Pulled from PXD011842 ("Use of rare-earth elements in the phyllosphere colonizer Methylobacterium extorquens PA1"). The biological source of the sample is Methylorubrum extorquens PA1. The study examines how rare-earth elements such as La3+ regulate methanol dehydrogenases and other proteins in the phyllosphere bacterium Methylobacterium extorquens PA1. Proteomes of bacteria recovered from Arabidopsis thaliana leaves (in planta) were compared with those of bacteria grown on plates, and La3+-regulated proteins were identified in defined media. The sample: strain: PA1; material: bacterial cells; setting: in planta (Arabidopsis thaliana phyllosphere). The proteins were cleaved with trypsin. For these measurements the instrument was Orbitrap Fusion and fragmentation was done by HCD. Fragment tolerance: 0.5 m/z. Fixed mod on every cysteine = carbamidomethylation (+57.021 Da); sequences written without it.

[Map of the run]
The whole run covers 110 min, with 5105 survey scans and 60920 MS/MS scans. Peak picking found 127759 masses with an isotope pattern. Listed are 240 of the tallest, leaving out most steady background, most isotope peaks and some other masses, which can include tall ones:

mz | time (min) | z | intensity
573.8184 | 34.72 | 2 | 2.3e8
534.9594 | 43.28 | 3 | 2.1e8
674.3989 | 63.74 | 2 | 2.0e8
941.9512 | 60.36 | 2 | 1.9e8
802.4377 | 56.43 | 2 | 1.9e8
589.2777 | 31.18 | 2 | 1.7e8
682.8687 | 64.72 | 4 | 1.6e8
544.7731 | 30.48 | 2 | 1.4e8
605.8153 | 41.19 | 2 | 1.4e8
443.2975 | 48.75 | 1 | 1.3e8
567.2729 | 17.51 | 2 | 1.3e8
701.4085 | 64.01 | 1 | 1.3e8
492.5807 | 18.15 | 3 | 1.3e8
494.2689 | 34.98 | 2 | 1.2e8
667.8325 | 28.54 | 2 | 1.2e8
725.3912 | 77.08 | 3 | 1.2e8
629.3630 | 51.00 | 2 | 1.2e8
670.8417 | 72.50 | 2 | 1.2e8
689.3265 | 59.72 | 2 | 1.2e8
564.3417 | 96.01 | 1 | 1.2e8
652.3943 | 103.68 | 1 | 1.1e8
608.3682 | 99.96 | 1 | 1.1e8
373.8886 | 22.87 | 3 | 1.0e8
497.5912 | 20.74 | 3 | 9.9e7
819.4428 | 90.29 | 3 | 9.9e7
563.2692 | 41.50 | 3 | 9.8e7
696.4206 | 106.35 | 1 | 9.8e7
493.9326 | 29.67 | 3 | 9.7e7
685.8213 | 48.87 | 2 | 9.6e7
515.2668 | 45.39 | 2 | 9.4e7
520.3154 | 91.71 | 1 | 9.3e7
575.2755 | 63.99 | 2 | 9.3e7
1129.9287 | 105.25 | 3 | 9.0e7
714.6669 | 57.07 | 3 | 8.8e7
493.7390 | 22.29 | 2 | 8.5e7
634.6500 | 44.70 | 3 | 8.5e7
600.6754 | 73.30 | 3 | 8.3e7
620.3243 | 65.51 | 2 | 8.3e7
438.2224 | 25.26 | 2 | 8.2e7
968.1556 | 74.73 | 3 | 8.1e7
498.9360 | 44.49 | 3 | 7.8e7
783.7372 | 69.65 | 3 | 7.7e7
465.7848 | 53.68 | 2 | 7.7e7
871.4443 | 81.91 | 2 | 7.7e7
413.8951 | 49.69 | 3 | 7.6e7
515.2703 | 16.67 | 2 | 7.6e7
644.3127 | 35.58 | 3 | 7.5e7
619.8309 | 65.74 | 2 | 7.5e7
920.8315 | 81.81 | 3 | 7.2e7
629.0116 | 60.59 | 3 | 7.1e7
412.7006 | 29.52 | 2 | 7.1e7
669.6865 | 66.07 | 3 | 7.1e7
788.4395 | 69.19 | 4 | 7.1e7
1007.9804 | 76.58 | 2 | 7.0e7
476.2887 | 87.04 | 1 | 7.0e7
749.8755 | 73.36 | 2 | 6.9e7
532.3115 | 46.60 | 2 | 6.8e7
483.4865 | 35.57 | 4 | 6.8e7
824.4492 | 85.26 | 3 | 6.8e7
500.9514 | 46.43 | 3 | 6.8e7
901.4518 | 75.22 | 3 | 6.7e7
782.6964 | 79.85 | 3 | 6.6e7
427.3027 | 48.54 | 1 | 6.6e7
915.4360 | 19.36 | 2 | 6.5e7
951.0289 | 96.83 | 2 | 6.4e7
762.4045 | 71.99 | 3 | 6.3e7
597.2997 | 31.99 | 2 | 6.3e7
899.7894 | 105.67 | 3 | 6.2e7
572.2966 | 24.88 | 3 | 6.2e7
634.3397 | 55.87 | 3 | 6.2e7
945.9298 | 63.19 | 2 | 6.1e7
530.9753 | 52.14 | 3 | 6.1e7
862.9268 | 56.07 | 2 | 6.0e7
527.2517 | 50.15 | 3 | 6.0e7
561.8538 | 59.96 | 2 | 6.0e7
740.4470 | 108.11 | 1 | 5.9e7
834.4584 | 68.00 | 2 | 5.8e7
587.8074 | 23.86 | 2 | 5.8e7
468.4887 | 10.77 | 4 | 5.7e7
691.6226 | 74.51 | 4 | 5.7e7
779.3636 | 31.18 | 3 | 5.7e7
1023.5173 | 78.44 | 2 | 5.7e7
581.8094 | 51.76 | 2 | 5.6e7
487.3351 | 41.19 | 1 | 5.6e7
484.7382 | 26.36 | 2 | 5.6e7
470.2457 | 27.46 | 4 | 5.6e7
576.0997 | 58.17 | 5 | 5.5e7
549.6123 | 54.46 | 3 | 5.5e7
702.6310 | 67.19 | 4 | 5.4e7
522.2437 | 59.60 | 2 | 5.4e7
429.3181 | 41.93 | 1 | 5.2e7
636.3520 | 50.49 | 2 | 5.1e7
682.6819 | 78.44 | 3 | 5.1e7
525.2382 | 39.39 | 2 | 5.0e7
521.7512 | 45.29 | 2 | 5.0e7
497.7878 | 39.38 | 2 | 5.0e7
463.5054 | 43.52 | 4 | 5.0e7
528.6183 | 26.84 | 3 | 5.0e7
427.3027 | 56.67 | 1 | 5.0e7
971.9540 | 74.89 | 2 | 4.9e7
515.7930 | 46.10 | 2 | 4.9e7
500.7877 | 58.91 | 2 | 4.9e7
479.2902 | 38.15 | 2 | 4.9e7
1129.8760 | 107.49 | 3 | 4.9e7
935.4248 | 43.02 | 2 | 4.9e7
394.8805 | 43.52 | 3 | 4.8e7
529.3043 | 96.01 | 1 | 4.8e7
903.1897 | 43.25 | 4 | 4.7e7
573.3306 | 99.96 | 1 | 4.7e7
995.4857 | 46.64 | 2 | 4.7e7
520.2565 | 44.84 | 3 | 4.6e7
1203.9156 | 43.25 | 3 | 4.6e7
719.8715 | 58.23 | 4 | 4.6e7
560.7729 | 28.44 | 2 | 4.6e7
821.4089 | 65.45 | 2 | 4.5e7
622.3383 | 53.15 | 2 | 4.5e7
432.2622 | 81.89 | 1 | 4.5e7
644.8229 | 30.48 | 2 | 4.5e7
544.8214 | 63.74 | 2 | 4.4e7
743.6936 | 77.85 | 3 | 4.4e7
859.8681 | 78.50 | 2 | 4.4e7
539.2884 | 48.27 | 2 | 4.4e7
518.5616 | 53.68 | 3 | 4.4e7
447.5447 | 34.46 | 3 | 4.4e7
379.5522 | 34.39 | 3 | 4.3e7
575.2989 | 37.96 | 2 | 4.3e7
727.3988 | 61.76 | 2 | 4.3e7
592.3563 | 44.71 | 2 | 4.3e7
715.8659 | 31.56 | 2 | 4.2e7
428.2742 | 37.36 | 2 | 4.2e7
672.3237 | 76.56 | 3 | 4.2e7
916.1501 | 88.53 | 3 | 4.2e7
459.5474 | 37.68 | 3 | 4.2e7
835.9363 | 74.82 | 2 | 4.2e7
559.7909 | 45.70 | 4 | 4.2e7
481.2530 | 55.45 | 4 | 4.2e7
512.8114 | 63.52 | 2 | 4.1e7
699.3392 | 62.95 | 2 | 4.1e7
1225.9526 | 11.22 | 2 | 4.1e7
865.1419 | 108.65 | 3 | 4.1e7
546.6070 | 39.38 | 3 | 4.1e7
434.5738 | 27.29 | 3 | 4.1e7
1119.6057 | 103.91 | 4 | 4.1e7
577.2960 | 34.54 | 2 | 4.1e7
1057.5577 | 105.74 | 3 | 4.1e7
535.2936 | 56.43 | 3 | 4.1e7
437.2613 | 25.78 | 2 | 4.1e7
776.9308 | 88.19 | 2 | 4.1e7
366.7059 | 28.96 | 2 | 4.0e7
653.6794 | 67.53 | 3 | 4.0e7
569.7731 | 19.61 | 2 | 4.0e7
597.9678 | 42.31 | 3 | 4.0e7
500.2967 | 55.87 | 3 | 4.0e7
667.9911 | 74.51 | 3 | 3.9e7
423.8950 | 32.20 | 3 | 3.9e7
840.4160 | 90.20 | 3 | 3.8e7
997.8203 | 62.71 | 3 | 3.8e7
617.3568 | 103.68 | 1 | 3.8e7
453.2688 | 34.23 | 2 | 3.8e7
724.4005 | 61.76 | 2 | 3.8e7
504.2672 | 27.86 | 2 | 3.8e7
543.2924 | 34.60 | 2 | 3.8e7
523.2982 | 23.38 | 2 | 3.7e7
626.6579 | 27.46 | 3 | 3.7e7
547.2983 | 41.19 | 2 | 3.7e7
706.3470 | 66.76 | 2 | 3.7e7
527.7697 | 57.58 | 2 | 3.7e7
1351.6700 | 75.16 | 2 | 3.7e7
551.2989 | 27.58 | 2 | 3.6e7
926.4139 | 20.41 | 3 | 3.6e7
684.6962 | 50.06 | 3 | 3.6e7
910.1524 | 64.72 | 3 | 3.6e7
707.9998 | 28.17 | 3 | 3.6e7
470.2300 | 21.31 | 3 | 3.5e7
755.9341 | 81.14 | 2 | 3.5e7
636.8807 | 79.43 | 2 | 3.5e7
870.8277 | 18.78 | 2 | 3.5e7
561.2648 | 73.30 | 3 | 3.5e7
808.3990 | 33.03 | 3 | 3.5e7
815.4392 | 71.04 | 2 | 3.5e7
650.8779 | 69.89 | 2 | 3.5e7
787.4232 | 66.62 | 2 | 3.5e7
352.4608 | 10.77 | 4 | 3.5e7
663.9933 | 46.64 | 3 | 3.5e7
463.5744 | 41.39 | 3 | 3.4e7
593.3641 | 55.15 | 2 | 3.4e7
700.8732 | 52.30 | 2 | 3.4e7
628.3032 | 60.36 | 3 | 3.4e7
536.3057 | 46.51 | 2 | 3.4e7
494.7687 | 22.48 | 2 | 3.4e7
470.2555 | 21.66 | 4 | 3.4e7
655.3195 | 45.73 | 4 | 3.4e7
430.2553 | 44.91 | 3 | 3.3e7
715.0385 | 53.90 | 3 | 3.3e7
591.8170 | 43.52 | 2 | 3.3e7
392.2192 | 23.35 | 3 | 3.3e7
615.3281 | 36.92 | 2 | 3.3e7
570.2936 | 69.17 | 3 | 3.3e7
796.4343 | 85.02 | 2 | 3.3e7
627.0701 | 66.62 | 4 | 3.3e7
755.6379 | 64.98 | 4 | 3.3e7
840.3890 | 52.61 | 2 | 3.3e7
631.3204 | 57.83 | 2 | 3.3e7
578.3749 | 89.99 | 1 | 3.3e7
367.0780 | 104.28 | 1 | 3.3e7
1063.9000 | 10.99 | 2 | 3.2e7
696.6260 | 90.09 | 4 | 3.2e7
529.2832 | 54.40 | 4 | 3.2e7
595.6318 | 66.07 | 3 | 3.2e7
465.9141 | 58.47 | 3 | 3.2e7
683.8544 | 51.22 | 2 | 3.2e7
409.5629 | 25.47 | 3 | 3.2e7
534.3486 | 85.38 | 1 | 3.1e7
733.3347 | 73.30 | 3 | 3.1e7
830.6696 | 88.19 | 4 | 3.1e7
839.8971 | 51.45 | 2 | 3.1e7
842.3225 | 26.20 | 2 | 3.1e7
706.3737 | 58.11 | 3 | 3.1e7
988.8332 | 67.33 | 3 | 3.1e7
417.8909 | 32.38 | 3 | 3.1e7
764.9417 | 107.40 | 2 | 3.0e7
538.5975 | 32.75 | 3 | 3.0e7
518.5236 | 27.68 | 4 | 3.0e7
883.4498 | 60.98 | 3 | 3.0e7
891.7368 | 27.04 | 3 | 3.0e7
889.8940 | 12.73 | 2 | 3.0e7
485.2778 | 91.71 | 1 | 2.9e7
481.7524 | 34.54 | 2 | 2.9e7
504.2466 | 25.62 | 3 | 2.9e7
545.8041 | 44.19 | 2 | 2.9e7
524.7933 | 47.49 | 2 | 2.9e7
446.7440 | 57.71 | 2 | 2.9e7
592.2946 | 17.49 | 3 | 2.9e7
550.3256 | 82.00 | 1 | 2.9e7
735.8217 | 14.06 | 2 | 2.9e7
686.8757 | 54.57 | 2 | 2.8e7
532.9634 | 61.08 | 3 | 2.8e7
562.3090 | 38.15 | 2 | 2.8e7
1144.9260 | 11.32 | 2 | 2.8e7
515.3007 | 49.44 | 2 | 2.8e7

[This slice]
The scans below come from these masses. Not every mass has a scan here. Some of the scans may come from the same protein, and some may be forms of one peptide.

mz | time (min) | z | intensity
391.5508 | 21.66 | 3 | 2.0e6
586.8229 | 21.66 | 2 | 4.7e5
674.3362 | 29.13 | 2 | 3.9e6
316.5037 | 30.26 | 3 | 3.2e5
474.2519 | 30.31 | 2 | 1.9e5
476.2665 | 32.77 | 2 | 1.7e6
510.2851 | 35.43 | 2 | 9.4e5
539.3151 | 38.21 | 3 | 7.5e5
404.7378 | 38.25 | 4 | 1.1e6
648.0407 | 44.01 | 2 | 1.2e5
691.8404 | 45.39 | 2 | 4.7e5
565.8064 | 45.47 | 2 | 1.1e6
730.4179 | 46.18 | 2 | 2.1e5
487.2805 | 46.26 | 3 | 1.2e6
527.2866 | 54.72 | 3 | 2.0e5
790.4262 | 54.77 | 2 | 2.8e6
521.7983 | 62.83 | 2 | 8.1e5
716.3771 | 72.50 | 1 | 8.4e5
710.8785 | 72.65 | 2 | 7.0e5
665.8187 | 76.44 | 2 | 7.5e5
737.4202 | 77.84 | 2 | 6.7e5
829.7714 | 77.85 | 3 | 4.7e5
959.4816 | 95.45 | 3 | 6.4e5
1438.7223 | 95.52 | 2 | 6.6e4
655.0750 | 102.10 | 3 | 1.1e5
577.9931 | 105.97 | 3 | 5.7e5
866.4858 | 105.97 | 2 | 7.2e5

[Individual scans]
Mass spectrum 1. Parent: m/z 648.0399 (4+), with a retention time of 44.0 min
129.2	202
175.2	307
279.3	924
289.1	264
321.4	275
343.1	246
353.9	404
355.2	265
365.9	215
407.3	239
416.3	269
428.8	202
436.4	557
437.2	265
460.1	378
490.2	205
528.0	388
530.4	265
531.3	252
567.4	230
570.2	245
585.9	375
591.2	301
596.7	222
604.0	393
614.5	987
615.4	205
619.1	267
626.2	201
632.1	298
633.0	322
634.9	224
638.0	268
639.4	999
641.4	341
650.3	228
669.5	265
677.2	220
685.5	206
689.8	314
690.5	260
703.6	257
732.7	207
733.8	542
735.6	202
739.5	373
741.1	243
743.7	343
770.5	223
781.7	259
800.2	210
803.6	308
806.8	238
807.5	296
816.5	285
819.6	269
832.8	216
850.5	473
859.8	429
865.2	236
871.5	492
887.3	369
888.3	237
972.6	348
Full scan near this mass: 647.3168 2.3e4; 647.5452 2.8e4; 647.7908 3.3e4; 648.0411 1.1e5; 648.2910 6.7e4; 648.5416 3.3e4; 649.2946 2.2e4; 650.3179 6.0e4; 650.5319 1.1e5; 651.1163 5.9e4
Leading candidate: KPEACTECGAFDHLTPCGPGVER selected as M+1, very high, 99%
From: Replication restart protein PriA (priA, A0A2N9AVD2, Methylorubrum extorquens)
Fragment matches:
175.2: y1
279.3: y5 2+
355.2: b3
436.4: y8 2+
460.1: y4
614.5: y6
615.4: y6 M+1
626.2: b11 2+
634.9: y17 3+
669.5: y12 2+ or b6-H2O
816.5: b7
859.8: b15 2+
871.5: y8
887.3: y16 2+
972.6: y9

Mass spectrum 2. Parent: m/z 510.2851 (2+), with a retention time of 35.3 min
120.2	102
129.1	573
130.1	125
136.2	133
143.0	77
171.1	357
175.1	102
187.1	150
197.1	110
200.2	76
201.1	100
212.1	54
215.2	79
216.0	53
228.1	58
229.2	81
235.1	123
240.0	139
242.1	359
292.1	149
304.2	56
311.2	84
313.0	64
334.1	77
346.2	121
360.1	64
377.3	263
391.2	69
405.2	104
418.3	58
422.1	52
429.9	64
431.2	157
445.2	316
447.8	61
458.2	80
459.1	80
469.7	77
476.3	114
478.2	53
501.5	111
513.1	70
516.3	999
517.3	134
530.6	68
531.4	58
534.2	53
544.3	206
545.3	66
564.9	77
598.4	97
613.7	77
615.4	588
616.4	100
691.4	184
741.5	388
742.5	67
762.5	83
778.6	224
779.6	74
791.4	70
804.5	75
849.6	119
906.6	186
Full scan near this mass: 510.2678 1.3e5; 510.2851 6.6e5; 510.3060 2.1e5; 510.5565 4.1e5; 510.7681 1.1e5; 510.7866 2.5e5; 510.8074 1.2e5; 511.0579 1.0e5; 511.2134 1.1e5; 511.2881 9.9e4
Leading candidate: LGAYVAVNGR, very high, 99%
From: Short-chain dehydrogenase/reductase SDR (Mchl_3449, B7KUP0, Methylorubrum extorquens)
Fragment matches:
136.2: Y immonium
143.0: a2
171.1: b2
175.1: y1
215.2: y2-NH3
242.1: b3
346.2: y3
377.3: a4
405.2: b4
445.2: y4
476.3: a5
501.5: precursor-H2O 2+
516.3: y5
517.3: y5 M+1
598.4: y6-NH3
615.4: y6
616.4: y6 M+1
778.6: y7
779.6: y7 M+1
849.6: y8
906.6: y9

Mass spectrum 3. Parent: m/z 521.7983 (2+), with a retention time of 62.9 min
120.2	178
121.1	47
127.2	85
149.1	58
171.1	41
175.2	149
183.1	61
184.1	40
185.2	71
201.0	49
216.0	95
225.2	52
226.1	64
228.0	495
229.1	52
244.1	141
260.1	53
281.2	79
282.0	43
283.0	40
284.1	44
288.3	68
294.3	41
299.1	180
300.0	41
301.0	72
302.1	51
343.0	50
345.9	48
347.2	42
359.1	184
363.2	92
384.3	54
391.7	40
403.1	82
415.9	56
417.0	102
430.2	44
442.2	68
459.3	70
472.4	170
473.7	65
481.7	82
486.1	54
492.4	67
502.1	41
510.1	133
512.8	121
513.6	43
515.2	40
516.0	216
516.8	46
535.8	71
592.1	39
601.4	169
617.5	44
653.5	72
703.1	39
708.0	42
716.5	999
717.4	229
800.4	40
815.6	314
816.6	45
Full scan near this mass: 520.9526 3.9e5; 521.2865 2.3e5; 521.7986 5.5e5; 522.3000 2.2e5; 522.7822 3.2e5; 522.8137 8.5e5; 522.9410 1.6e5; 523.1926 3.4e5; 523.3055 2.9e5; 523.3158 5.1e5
Leading candidate: GGLVDEIALR, very high, 99%
From: D-3-phosphoglycerate dehydrogenase (TK0001_5675, A0A2N9AY29, Methylorubrum extorquens)
Fragment matches:
175.2: y1
228.0: b3
288.3: y2
359.1: y3 or y6 2+
472.4: y4
512.8: precursor-H2O 2+
601.4: y5
716.5: y6
717.4: y6 M+1
815.6: y7
816.6: y7 M+1

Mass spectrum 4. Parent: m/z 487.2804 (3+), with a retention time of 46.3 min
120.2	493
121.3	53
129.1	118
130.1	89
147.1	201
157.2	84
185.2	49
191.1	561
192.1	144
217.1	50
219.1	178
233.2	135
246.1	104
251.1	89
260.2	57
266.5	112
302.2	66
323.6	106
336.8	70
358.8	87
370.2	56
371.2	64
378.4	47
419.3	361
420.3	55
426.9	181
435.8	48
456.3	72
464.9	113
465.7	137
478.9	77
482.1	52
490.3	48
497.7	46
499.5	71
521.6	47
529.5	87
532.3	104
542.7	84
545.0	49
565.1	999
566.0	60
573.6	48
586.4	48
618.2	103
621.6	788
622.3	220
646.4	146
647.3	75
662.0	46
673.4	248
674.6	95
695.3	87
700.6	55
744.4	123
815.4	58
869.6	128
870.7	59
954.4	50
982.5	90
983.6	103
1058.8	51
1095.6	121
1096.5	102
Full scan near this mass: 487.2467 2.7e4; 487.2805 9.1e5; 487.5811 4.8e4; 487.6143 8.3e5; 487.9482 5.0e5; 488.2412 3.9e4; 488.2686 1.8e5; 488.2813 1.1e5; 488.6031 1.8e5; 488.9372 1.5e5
Leading candidate: AFIAENRPTSLLK, very high, 99%
From: Short-chain dehydrogenase/reductase SDR (Mchl_3449, B7KUP0, Methylorubrum extorquens)
Fragment matches:
120.2: F immonium
129.1: y1-H2O
147.1: y1
191.1: a2
219.1: b2
260.2: y2
323.6: b6 2+
464.9: y8 2+
529.5: y9 2+
532.3: b5
565.1: y10 2+
621.6: y11 2+
646.4: b6
647.3: b6 M+1
695.3: y12 2+
982.5: b9-H2O

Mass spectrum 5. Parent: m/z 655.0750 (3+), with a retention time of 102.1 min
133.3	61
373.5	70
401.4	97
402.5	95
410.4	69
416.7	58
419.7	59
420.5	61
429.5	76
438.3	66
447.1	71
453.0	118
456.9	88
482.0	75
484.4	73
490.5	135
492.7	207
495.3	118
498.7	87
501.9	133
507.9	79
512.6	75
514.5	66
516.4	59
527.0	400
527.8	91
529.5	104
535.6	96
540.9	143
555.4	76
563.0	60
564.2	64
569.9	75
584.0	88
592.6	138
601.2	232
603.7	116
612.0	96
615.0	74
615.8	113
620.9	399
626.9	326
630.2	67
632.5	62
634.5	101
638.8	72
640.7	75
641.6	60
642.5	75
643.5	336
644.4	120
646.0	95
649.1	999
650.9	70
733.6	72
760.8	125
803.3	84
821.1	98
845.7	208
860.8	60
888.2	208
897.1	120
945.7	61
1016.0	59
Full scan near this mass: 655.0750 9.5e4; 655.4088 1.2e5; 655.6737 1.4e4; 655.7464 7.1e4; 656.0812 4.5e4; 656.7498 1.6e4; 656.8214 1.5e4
Leading candidate: no reliable match

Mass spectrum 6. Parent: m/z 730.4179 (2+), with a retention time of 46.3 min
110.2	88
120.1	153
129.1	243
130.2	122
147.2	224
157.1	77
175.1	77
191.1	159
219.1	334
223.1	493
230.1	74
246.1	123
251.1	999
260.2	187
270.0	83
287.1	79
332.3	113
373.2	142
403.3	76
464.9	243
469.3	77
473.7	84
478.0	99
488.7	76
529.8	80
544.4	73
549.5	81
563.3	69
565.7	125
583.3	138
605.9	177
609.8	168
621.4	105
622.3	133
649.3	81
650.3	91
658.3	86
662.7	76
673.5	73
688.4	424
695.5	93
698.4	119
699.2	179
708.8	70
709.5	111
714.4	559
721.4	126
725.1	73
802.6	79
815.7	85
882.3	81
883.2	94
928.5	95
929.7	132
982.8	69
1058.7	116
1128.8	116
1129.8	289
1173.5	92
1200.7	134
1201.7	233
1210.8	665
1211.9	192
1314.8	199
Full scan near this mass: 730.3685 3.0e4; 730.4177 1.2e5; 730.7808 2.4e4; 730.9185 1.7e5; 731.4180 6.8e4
Same neutral mass as scan 4, in a different charge state and at about the same time. Shared peaks include scan 4's b2, y1, y2, y8 2+ and y11 2+.
Leading candidate: AFIAENRPTSLLK, very high, 99%
From: Short-chain dehydrogenase/reductase SDR (Mchl_3449, B7KUP0, Methylorubrum extorquens)
Fragment matches:
120.1: F immonium
129.1: y1-H2O
147.2: y1
191.1: a2
219.1: b2
260.2: y2
332.3: b3
373.2: y3
403.3: b4
464.9: y8 2+
621.4: y11 2+
658.3: y6
721.4: precursor-H2O 2+
802.6: b7
882.3: b8-NH3
928.5: y8
1128.8: y10
1200.7: b11

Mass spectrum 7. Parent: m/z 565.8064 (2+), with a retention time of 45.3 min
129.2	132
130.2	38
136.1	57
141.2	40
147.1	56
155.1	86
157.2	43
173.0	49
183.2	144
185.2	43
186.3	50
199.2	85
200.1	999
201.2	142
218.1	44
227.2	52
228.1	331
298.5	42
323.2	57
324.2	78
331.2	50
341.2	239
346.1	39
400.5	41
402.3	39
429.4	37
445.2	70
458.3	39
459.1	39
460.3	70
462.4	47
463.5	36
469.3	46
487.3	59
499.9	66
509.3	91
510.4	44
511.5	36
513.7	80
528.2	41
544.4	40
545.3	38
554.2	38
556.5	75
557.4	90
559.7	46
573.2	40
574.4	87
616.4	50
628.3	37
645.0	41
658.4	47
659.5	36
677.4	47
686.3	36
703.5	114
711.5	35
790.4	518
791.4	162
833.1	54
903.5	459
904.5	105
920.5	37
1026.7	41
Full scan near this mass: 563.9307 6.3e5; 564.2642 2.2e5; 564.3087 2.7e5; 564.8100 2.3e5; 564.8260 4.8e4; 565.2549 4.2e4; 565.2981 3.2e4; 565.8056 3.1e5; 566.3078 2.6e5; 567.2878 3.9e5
Leading candidate: NLLSEENLAK, very high, 99%
From: D-3-phosphoglycerate dehydrogenase (TK0001_5675, A0A2N9AY29, Methylorubrum extorquens)
Fragment matches:
129.2: y1-H2O
147.1: y1
200.1: a2
218.1: y2
228.1: b2
323.2: b3-H2O
324.2: b3-NH3
331.2: y3
341.2: b3
445.2: y4
574.4: y5
703.5: y6
790.4: y7
791.4: y7 M+1
903.5: y8
904.5: y8 M+1

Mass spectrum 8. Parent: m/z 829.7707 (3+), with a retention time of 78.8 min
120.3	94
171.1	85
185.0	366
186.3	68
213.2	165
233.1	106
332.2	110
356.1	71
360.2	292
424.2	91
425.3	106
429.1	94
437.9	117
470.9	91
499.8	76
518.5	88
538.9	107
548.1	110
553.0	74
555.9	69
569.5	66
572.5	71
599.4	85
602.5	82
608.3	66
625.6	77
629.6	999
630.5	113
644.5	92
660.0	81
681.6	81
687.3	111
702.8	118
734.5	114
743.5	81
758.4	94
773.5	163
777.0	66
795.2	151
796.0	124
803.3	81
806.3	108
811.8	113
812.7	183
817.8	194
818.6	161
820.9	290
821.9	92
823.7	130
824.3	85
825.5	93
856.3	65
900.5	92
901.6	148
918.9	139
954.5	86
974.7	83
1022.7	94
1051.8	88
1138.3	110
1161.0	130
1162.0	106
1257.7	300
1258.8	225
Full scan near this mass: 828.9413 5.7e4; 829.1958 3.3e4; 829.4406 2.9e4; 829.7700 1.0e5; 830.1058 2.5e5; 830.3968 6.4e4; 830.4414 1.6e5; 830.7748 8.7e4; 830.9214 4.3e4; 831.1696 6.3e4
Leading candidate: IVFIASESGVNIPPEMVHYGVTK, high, 85%
From: Short-chain dehydrogenase/reductase SDR (Mchl_3449, B7KUP0, Methylorubrum extorquens)
Fragment matches:
120.3: F immonium
185.0: a2
213.2: b2
332.2: a3
360.2: b3
629.6: y11 2+
687.3: y6-NH3
803.3: y7
820.9: y15 2+
1138.3: y21 2+
1257.7: y11
1258.8: y11 M+1

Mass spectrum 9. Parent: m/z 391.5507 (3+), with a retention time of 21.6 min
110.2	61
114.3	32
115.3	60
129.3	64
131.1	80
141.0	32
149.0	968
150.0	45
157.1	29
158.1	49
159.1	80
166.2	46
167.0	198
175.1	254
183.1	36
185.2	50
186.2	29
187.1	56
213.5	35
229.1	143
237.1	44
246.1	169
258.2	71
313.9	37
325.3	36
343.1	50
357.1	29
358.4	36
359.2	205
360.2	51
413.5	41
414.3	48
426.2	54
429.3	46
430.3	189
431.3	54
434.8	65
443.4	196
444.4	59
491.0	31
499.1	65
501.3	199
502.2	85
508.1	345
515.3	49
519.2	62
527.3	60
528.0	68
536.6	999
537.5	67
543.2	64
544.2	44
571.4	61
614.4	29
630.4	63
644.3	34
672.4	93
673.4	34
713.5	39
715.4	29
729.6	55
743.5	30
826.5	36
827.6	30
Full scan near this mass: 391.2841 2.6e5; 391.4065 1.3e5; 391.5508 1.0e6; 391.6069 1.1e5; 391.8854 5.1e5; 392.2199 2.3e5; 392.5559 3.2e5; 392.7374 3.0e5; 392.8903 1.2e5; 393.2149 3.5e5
Leading candidate: TGERVEAAIAR, very high, 99%
From: Short-chain dehydrogenase/reductase SDR (Mchl_3449, B7KUP0, Methylorubrum extorquens)
Fragment matches:
131.1: a2
141.0: b2-H2O
157.1: y1-H2O
158.1: y1-NH3
159.1: b2
175.1: y1
229.1: y2-NH3
246.1: y2
359.2: y3
360.2: y3 M+1
426.2: b4-H2O
430.3: y4
431.3: y4 M+1
443.4: y8 2+
501.3: y5
502.2: y5 M+1
508.1: y9 2+
536.6: y10 2+
543.2: b5
630.4: y6
672.4: b6
673.4: b6 M+1
743.5: b7

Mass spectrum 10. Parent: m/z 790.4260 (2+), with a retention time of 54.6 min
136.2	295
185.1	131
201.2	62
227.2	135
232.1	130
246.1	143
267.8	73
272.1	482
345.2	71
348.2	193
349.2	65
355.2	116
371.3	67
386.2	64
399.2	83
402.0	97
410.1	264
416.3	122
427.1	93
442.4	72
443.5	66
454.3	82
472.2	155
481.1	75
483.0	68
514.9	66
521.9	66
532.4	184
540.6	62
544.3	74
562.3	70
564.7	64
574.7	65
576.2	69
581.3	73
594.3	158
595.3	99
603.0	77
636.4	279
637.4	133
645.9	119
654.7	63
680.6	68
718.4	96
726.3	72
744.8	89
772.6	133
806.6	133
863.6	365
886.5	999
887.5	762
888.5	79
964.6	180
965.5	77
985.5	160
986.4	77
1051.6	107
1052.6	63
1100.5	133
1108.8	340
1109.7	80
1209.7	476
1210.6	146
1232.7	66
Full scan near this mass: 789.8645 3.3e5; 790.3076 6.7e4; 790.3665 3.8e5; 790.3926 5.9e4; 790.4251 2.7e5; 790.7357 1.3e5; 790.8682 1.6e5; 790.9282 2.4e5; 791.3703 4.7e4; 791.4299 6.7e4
Leading candidate: SALVTGSTGGIGYAVAR, very high, 99%
From: Short-chain dehydrogenase/reductase SDR (Mchl_3449, B7KUP0, Methylorubrum extorquens)
Fragment matches:
136.2: Y immonium
246.1: y2
272.1: b3
345.2: y3
371.3: b4
399.2: y4-NH3
416.3: y4
454.3: b5-H2O
472.2: b5
483.0: y10 2+
562.3: y5-NH3
636.4: y6
637.4: y6 M+1
645.9: y14-H2O 2+
806.6: y8
863.6: y9
964.6: y10
965.5: y10 M+1
1051.6: y11
1052.6: y11 M+1
1108.8: y12
1109.7: y12 M+1
1209.7: y13
1210.6: y13 M+1

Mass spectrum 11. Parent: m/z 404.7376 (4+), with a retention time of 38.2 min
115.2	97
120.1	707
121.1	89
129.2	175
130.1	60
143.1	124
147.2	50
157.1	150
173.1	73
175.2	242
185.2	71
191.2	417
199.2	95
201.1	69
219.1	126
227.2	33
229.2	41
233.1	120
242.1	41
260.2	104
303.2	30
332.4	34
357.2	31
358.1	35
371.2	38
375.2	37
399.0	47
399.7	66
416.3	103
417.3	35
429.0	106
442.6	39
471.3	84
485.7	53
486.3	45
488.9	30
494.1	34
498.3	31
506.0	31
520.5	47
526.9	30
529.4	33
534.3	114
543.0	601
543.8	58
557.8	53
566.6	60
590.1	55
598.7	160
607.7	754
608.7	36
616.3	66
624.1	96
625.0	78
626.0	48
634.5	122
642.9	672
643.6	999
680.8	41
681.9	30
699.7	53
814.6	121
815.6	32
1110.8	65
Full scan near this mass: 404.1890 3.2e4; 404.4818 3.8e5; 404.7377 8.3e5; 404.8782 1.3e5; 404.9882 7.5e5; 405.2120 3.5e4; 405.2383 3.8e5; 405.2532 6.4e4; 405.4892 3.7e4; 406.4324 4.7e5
Relative to scan 6, the neutral mass is about 156.10 Da heavier. Shared peaks include that scan's b2. Shifted by that mass, divided by the ion's charge: that scan's y1 to 303.2 (y2 here), y2 to 416.3 (y3 here), y3 to 529.4 (y4 here), y6 to 814.6 (y7 here), y8 2+ to 543.0 (y9 2+ here).
Leading candidate: AFIAENRPTSLLKR, very high, 99%
From: Short-chain dehydrogenase/reductase SDR (Mchl_3449, B7KUP0, Methylorubrum extorquens)
Fragment matches:
120.1: F immonium
157.1: y1-H2O
175.2: y1
191.2: a2
201.1: b2-H2O
219.1: b2
303.2: y2
416.3: y3
417.3: y3 M+1
429.0: y11 3+
529.4: y4
534.3: y9-H2O 2+ or y9-NH3 2+
543.0: y9 2+
607.7: y10 2+
616.3: y5
642.9: y11 2+
814.6: y7
815.6: y7 M+1

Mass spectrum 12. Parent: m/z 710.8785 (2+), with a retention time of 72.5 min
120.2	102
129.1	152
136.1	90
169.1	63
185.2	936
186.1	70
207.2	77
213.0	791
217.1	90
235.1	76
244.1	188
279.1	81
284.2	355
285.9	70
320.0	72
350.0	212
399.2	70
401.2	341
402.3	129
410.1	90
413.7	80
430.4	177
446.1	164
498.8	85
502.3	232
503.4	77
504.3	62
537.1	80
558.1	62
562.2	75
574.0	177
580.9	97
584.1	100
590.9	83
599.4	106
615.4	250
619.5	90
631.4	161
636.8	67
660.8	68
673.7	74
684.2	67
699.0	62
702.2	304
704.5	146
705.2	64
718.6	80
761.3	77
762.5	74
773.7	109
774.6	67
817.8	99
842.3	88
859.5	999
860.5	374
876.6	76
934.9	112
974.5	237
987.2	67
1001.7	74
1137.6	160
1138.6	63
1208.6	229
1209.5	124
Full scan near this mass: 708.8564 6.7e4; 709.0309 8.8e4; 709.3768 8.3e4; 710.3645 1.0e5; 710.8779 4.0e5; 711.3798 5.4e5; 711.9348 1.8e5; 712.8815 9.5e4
Leading candidate: VIAYDPFLTPER, very high, 99%
From: D-3-phosphoglycerate dehydrogenase (TK0001_5675, A0A2N9AY29, Methylorubrum extorquens)
Fragment matches:
120.2: F immonium
136.1: Y immonium
185.2: a2
213.0: b2
284.2: b3
401.2: y3
402.3: y3 M+1
430.4: y7 2+
502.3: y4
503.4: y4 M+1
562.2: b5
615.4: y5
702.2: precursor-H2O 2+
859.5: y7
860.5: y7 M+1
974.5: y8
1137.6: y9
1138.6: y9 M+1
1208.6: y10
1209.5: y10 M+1

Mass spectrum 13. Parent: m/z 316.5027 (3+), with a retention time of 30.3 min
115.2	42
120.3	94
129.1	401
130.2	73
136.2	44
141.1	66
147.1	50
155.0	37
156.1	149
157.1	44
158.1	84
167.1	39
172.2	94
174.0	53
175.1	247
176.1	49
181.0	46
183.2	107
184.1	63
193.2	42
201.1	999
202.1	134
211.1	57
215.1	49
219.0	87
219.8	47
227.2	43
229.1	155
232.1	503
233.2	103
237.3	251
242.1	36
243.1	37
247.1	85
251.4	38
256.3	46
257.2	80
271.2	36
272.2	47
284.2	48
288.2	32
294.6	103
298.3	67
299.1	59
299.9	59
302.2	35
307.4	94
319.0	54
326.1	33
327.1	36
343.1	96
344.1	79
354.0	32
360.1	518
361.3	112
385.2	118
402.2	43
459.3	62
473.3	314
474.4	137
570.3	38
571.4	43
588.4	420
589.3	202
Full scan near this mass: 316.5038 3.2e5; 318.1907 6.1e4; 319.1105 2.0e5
Leading candidate: MDIDLKGR, high, 90%
From: Short-chain dehydrogenase/reductase SDR (Mchl_3449, B7KUP0, Methylorubrum extorquens)
Fragment matches:
158.1: y1-NH3
175.1: y1
219.0: a2
232.1: y2
237.3: y4 2+
247.1: b2
294.6: b5 2+ or y5 2+
360.1: b3 or y3
473.3: y4
474.4: y4 M+1
588.4: y5
589.3: y5 M+1

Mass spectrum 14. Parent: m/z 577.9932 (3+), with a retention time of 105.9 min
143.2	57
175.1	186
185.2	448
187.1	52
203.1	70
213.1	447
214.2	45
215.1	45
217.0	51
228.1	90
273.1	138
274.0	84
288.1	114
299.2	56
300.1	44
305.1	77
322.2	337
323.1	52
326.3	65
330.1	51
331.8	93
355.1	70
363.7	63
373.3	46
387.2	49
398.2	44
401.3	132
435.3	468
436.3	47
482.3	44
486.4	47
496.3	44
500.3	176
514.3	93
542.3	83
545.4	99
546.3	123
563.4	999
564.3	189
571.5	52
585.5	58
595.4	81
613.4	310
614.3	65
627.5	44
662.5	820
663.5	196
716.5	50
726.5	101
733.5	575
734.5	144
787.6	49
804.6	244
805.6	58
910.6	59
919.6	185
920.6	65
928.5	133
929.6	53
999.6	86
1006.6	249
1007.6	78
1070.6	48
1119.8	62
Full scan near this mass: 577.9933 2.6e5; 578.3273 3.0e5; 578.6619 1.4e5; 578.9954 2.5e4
Leading candidate: VLITDALSDAAVQIFR, very high, 99%
From: D-3-phosphoglycerate dehydrogenase (TK0001_5675, A0A2N9AY29, Methylorubrum extorquens)
Fragment matches:
175.1: y1
185.2: a2
213.1: b2
322.2: y2
326.3: b3
331.8: y5 2+
435.3: y3
436.3: y3 M+1
500.3: b10 2+
542.3: b5
545.4: y4-H2O
546.3: y4-NH3
563.4: y4
564.3: y4 M+1
595.4: b6-H2O
613.4: b6
614.3: b6 M+1
662.5: y5
663.5: y5 M+1
716.5: y6-NH3
726.5: b7
733.5: y6
734.5: y6 M+1
804.6: y7
805.6: y7 M+1
910.6: b9-H2O
919.6: y8
920.6: y8 M+1
928.5: b9
929.6: b9 M+1
999.6: b10
1006.6: y9
1007.6: y9 M+1
1070.6: b11
1119.8: y10

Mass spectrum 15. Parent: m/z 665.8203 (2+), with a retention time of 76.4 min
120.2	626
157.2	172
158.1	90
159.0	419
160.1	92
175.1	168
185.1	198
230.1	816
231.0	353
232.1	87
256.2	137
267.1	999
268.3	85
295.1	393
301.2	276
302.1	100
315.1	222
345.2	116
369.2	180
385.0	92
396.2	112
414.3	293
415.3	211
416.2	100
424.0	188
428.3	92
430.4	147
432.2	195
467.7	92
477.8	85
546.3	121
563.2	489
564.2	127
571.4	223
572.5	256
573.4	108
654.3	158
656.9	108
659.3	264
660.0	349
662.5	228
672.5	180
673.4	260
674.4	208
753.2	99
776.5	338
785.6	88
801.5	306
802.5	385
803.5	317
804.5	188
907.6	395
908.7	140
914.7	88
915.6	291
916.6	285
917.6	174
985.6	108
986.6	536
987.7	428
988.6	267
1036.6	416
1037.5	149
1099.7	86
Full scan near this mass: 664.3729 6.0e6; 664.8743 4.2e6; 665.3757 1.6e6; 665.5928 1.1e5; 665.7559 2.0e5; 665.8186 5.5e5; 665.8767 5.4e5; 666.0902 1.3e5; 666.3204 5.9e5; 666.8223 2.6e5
Leading candidate: FFEMNVMSGIR, very high, 99%
From: Short-chain dehydrogenase/reductase SDR (Mchl_3449, B7KUP0, Methylorubrum extorquens)
Fragment matches:
157.2: y1-H2O
175.1: y1
267.1: a2
295.1: b2
396.2: a3
414.3: y4-H2O
432.2: y4
563.2: y5
564.2: y5 M+1
656.9: precursor-H2O 2+
662.5: y6
776.5: y7
907.6: y8
908.7: y8 M+1
986.6: b8
987.7: b8 M+1
1036.6: y9
1037.5: y9 M+1

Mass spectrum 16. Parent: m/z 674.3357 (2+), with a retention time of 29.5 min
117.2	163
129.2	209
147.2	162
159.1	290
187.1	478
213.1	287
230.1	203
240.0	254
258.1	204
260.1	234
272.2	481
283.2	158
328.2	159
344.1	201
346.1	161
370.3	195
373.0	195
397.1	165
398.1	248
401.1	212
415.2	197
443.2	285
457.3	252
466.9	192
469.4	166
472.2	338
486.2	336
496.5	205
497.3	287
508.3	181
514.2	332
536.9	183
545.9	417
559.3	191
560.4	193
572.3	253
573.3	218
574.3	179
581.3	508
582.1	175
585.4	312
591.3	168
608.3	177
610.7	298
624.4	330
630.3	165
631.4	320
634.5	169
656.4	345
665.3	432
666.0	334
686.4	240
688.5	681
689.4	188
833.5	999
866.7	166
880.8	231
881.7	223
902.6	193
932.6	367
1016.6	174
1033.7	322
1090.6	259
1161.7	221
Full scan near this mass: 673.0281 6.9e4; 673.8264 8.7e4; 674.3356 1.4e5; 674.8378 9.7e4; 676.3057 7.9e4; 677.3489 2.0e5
Leading candidate: DAAGTVFNDGKPR, very high, 99%
From: D-3-phosphoglycerate dehydrogenase (TK0001_5675, A0A2N9AY29, Methylorubrum extorquens)
Fragment matches:
159.1: a2
187.1: b2
230.1: a3
258.1: b3
272.2: y2
398.1: b5-H2O
457.3: y4
466.9: y8 2+
497.3: b6-H2O
545.9: y10 2+
572.3: y5
581.3: y11 2+
665.3: precursor-H2O 2+
686.4: y6
833.5: y7
932.6: y8
1016.6: y9-NH3
1033.7: y9
1090.6: y10
1161.7: y11

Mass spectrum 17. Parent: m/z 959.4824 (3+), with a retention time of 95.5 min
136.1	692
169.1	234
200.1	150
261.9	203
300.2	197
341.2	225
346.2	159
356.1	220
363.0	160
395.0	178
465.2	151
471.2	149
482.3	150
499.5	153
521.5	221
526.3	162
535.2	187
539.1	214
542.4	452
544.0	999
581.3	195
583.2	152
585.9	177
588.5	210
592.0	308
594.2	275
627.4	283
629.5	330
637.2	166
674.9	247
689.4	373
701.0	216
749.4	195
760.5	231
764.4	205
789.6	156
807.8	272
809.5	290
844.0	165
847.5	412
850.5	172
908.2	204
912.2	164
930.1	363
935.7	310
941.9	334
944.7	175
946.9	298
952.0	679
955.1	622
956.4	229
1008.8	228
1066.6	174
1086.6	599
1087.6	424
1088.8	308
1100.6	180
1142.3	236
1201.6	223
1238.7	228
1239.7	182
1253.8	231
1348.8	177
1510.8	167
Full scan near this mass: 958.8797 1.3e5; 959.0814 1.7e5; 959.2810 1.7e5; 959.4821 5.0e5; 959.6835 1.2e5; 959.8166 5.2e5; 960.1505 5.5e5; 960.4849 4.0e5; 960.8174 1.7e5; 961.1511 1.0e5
Leading candidate: LAQPEEVANMVAYLCTPAASATTGAALR, high, 90%
From: Short-chain dehydrogenase/reductase SDR (Mchl_3449, B7KUP0, Methylorubrum extorquens)
Fragment matches:
136.1: Y immonium
341.2: y3-H2O
542.4: b10 2+
544.0: y12 2+
588.5: y6
592.0: b11 2+
689.4: y7
749.4: b7-H2O
760.5: y8
847.5: y9
935.7: b17-H2O 2+
944.7: b17 2+
1066.6: b10-NH3
1086.6: y12
1087.6: y12 M+1
1253.8: b12

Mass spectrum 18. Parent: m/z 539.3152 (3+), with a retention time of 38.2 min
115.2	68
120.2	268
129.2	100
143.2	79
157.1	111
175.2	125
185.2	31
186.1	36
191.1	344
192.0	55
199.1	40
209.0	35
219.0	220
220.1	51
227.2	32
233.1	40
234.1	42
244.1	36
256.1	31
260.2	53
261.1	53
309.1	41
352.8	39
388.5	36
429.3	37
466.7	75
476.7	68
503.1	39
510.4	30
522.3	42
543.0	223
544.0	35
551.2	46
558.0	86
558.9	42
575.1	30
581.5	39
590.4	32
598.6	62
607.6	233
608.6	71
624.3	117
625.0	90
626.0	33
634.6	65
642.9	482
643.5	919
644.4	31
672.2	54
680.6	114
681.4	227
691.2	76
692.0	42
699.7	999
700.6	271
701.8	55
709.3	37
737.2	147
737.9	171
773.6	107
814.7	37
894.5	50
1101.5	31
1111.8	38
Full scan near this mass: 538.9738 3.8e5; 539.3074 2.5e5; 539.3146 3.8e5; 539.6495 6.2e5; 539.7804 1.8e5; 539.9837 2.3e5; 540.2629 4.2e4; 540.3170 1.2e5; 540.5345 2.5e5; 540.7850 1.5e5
Same neutral mass as scan 11, in a different charge state and at about the same time. Recurring here: scan 11's b2, y1, y7, y9 2+, y10 2+ and y11 2+.
Leading candidate: AFIAENRPTSLLKR, very high, 99%
From: Short-chain dehydrogenase/reductase SDR (Mchl_3449, B7KUP0, Methylorubrum extorquens)
Fragment matches:
120.2: F immonium
157.1: y1-H2O
175.2: y1
191.1: a2
219.0: b2
543.0: y9 2+
607.6: y10 2+
642.9: y11 2+
699.7: y12 2+
814.7: y7

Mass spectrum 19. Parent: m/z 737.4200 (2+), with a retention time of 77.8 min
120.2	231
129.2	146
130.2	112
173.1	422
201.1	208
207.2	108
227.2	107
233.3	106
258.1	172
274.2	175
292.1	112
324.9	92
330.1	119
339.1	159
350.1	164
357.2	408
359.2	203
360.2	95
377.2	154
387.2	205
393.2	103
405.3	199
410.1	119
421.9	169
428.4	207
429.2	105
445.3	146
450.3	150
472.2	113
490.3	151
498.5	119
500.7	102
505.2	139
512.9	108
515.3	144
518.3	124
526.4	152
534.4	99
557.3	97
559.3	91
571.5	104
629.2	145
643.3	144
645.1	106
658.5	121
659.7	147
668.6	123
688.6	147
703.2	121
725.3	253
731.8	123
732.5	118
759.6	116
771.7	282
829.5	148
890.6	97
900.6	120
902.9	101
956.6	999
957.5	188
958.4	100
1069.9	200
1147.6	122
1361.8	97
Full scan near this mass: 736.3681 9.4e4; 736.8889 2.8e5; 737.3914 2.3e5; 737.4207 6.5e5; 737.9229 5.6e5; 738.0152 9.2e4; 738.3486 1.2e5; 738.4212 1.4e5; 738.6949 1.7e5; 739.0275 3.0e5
Leading candidate: LGSFLGQLTEAPIK, very high, 99%
From: D-3-phosphoglycerate dehydrogenase (TK0001_5675, A0A2N9AY29, Methylorubrum extorquens)
Fragment matches:
120.2: F immonium
129.2: y1-H2O
258.1: b3
357.2: y3
387.2: b4-H2O
405.3: b4
428.4: y4
450.3: y8 2+
490.3: a5
518.3: b5
557.3: y5 or b6-H2O
658.5: y6
771.7: y7
900.6: b9-NH3
956.6: y9
957.5: y9 M+1
1069.9: y10

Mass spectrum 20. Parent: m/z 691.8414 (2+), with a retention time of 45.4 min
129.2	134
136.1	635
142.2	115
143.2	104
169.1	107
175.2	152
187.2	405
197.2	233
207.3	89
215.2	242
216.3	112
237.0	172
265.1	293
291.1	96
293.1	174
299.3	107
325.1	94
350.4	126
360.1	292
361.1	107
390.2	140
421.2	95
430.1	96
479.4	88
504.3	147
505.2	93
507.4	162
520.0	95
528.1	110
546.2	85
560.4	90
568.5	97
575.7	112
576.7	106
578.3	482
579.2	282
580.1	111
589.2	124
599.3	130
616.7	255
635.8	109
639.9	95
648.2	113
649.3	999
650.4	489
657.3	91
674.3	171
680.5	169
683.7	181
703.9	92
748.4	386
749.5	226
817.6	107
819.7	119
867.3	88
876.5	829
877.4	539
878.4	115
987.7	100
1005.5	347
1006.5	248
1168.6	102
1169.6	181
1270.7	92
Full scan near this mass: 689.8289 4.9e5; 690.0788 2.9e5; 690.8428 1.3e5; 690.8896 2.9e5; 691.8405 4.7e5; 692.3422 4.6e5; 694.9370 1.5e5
Leading candidate: ITYEGAVAGMNTR, very high, 99%
From: D-3-phosphoglycerate dehydrogenase (TK0001_5675, A0A2N9AY29, Methylorubrum extorquens)
Fragment matches:
136.1: Y immonium
175.2: y1
187.2: a2
197.2: b2-H2O
215.2: b2
390.2: y3
479.4: a4
504.3: y4-NH3
507.4: b4
546.2: b5-H2O
578.3: y5
649.3: y6
650.4: y6 M+1
748.4: y7
749.5: y7 M+1
876.5: y9
877.4: y9 M+1
1005.5: y10
1006.5: y10 M+1
1168.6: y11

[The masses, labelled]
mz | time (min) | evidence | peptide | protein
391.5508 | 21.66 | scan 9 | TGERVEAAIAR | Short-chain dehydrogenase/reductase SDR (B7KUP0)
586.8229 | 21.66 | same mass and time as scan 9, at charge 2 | TGERVEAAIAR | Short-chain dehydrogenase/reductase SDR (B7KUP0)
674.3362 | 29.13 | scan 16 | DAAGTVFNDGKPR | D-3-phosphoglycerate dehydrogenase (A0A2N9AY29)
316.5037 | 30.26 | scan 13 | MDIDLKGR | Short-chain dehydrogenase/reductase SDR (B7KUP0)
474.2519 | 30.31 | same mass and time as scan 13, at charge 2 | MDIDLKGR | Short-chain dehydrogenase/reductase SDR (B7KUP0)
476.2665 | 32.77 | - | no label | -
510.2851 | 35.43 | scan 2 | LGAYVAVNGR | Short-chain dehydrogenase/reductase SDR (B7KUP0)
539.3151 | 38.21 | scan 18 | AFIAENRPTSLLKR | Short-chain dehydrogenase/reductase SDR (B7KUP0)
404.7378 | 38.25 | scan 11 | AFIAENRPTSLLKR | Short-chain dehydrogenase/reductase SDR (B7KUP0)
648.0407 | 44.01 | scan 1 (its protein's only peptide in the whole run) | KPEACTECGAFDHLTPCGPGVER selected as M+1 | priA (rests on one peptide)
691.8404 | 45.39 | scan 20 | ITYEGAVAGMNTR | D-3-phosphoglycerate dehydrogenase (A0A2N9AY29)
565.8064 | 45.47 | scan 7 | NLLSEENLAK | D-3-phosphoglycerate dehydrogenase (A0A2N9AY29)
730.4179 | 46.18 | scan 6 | AFIAENRPTSLLK | Short-chain dehydrogenase/reductase SDR (B7KUP0)
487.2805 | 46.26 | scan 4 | AFIAENRPTSLLK | Short-chain dehydrogenase/reductase SDR (B7KUP0)
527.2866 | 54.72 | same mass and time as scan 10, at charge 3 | SALVTGSTGGIGYAVAR | Short-chain dehydrogenase/reductase SDR (B7KUP0)
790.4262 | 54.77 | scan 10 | SALVTGSTGGIGYAVAR | Short-chain dehydrogenase/reductase SDR (B7KUP0)
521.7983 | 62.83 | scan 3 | GGLVDEIALR | D-3-phosphoglycerate dehydrogenase (A0A2N9AY29)
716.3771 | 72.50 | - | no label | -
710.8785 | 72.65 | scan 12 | VIAYDPFLTPER | D-3-phosphoglycerate dehydrogenase (A0A2N9AY29)
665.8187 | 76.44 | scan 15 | FFEMNVMSGIR | Short-chain dehydrogenase/reductase SDR (B7KUP0)
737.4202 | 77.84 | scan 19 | LGSFLGQLTEAPIK | D-3-phosphoglycerate dehydrogenase (A0A2N9AY29)
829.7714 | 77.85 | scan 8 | IVFIASESGVNIPPEMVHYGVTK | Short-chain dehydrogenase/reductase SDR (B7KUP0)
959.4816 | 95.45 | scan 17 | LAQPEEVANMVAYLCTPAASATTGAALR | Short-chain dehydrogenase/reductase SDR (B7KUP0)
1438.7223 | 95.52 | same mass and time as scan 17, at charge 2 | LAQPEEVANMVAYLCTPAASATTGAALR | Short-chain dehydrogenase/reductase SDR (B7KUP0)
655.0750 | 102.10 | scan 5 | no label | -
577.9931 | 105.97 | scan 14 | VLITDALSDAAVQIFR | D-3-phosphoglycerate dehydrogenase (A0A2N9AY29)
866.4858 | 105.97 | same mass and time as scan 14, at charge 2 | VLITDALSDAAVQIFR | D-3-phosphoglycerate dehydrogenase (A0A2N9AY29)

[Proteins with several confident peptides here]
- Scans 2, 4, 6, 8, 9, 10, 11, 13, 15, 17 and 18: 9 peptides of Short-chain dehydrogenase/reductase SDR (Mchl_3449, B7KUP0, Methylorubrum extorquens). These scans cover residues 1-25, 30-50, 109-119, 136-158 and 212-253 of its 263 residues.
- Scans 3, 7, 12, 14, 16, 19 and 20: 7 peptides of D-3-phosphoglycerate dehydrogenase (TK0001_5675, A0A2N9AY29, Methylorubrum extorquens). These scans cover residues 14-29, 178-189, 222-231, 244-253, 346-359, 363-375 and 437-449 of its 639 residues.